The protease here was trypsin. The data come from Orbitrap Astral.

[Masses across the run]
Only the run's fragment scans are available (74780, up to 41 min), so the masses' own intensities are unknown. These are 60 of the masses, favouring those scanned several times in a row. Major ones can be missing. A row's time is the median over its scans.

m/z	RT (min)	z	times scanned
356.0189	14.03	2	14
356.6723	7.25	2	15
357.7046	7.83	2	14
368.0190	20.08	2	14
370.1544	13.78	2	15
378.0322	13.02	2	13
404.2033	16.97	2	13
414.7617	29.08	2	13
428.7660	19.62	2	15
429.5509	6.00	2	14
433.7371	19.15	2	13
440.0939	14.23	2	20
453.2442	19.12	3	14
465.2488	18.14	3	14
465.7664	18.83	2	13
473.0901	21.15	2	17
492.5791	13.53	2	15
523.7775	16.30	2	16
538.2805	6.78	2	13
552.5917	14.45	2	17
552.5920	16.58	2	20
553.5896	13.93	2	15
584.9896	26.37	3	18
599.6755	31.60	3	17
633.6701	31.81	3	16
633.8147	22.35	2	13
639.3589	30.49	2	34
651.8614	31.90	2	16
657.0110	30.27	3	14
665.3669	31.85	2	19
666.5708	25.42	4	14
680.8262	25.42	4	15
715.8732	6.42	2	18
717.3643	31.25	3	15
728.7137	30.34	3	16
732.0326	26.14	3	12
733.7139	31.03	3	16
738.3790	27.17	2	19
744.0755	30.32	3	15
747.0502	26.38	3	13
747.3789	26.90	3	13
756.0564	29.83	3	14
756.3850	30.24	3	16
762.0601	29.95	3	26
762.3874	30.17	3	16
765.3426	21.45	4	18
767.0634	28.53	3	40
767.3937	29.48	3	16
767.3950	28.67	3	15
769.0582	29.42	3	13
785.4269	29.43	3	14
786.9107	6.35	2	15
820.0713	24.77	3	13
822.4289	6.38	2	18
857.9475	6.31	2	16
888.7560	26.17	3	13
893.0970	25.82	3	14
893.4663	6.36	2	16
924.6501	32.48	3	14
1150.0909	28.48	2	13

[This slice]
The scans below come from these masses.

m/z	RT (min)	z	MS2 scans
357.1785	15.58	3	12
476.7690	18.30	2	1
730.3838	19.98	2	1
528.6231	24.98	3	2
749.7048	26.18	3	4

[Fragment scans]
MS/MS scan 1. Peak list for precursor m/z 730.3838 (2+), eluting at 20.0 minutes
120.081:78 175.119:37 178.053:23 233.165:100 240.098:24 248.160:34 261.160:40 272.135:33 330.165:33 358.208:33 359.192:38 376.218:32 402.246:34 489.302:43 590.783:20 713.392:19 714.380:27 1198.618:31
Fragment annotation: y1 +R 175.119; immonium F 120.081
Matches: {"NDKSFIGASHRAR as its M+1 isotope": 0.30}

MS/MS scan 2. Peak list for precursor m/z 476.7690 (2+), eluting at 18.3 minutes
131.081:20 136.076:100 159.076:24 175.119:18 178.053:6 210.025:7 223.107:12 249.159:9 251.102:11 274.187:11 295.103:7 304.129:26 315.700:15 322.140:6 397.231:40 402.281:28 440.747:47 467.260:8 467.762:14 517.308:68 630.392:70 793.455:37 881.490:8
Fragment annotation: y1 +R 175.119; y2 +V 274.187; y3 +K 402.281; y4 +D 517.308; y5 +L 630.392; y5^2+ 315.700; b3 +SSF 322.140; b3-H2O 304.129; precursor-H2O^2+ 467.260; precursor-H2O^2+ iso1 467.762
Matches: {"SSFLDKVR as its M+1 isotope": 0.99}

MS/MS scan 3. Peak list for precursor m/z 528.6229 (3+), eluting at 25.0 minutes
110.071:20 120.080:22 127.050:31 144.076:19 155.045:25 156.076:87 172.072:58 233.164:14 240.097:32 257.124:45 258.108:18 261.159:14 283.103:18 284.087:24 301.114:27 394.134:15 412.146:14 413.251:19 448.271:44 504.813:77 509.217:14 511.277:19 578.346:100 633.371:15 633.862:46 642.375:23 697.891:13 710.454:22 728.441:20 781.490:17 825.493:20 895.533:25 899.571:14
Fragment annotation: none
Matches: unassigned

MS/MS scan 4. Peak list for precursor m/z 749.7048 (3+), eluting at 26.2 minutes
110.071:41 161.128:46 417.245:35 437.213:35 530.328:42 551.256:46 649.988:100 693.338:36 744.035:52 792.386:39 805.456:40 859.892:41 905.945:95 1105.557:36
Fragment annotation: none
Matches: unknown

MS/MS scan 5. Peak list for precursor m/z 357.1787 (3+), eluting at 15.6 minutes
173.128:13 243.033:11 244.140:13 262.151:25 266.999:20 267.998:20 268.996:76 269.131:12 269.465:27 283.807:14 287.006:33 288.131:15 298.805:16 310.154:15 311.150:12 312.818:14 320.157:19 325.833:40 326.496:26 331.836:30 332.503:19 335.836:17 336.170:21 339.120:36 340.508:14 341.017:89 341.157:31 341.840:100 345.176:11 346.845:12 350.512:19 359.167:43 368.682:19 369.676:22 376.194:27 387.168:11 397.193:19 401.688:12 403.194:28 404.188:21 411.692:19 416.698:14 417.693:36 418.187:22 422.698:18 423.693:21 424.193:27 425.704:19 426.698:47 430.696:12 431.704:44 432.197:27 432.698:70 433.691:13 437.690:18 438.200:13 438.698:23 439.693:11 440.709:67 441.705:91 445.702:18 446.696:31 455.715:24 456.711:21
Fragment annotation: none
Matches: no reliable match

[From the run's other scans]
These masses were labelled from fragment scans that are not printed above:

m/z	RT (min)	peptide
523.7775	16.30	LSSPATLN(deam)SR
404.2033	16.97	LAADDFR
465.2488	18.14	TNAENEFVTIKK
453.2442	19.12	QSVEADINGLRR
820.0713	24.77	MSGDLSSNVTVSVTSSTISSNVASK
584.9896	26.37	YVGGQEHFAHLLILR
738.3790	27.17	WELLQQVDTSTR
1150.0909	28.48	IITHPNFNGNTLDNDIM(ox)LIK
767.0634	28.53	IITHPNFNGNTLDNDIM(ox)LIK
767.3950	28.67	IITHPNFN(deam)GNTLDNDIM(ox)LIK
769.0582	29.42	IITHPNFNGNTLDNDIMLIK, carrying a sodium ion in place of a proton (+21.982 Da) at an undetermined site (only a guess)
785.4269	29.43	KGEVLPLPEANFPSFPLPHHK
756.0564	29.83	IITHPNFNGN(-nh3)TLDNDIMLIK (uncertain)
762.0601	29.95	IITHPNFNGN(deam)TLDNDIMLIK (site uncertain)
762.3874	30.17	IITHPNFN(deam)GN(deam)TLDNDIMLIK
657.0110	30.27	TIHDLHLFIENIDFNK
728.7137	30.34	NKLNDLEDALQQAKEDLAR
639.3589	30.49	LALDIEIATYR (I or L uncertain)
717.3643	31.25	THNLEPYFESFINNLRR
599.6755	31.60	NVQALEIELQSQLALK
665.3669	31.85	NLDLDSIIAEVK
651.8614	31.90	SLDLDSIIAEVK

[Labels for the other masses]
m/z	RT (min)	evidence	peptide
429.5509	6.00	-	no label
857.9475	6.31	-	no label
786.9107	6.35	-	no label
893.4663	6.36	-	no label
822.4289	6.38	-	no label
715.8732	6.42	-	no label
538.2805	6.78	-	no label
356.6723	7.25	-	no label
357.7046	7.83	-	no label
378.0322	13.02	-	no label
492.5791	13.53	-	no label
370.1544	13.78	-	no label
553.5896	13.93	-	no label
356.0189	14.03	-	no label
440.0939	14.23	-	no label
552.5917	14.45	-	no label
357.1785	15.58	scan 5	no label
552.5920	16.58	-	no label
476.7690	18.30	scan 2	SSFLDKVR as its M+1 isotope
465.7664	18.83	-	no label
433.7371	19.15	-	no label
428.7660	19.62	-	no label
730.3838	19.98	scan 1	NDKSFIGASHRAR as its M+1 isotope (only a guess)
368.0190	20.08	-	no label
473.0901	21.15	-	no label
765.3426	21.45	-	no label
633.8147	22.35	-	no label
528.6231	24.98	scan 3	no label
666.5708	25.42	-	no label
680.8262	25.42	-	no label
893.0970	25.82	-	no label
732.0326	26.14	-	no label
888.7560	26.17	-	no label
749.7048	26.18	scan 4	no label
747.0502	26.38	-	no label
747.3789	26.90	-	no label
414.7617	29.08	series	likely an ethoxylated polymer, in a series 44.026 Da apart in neutral mass
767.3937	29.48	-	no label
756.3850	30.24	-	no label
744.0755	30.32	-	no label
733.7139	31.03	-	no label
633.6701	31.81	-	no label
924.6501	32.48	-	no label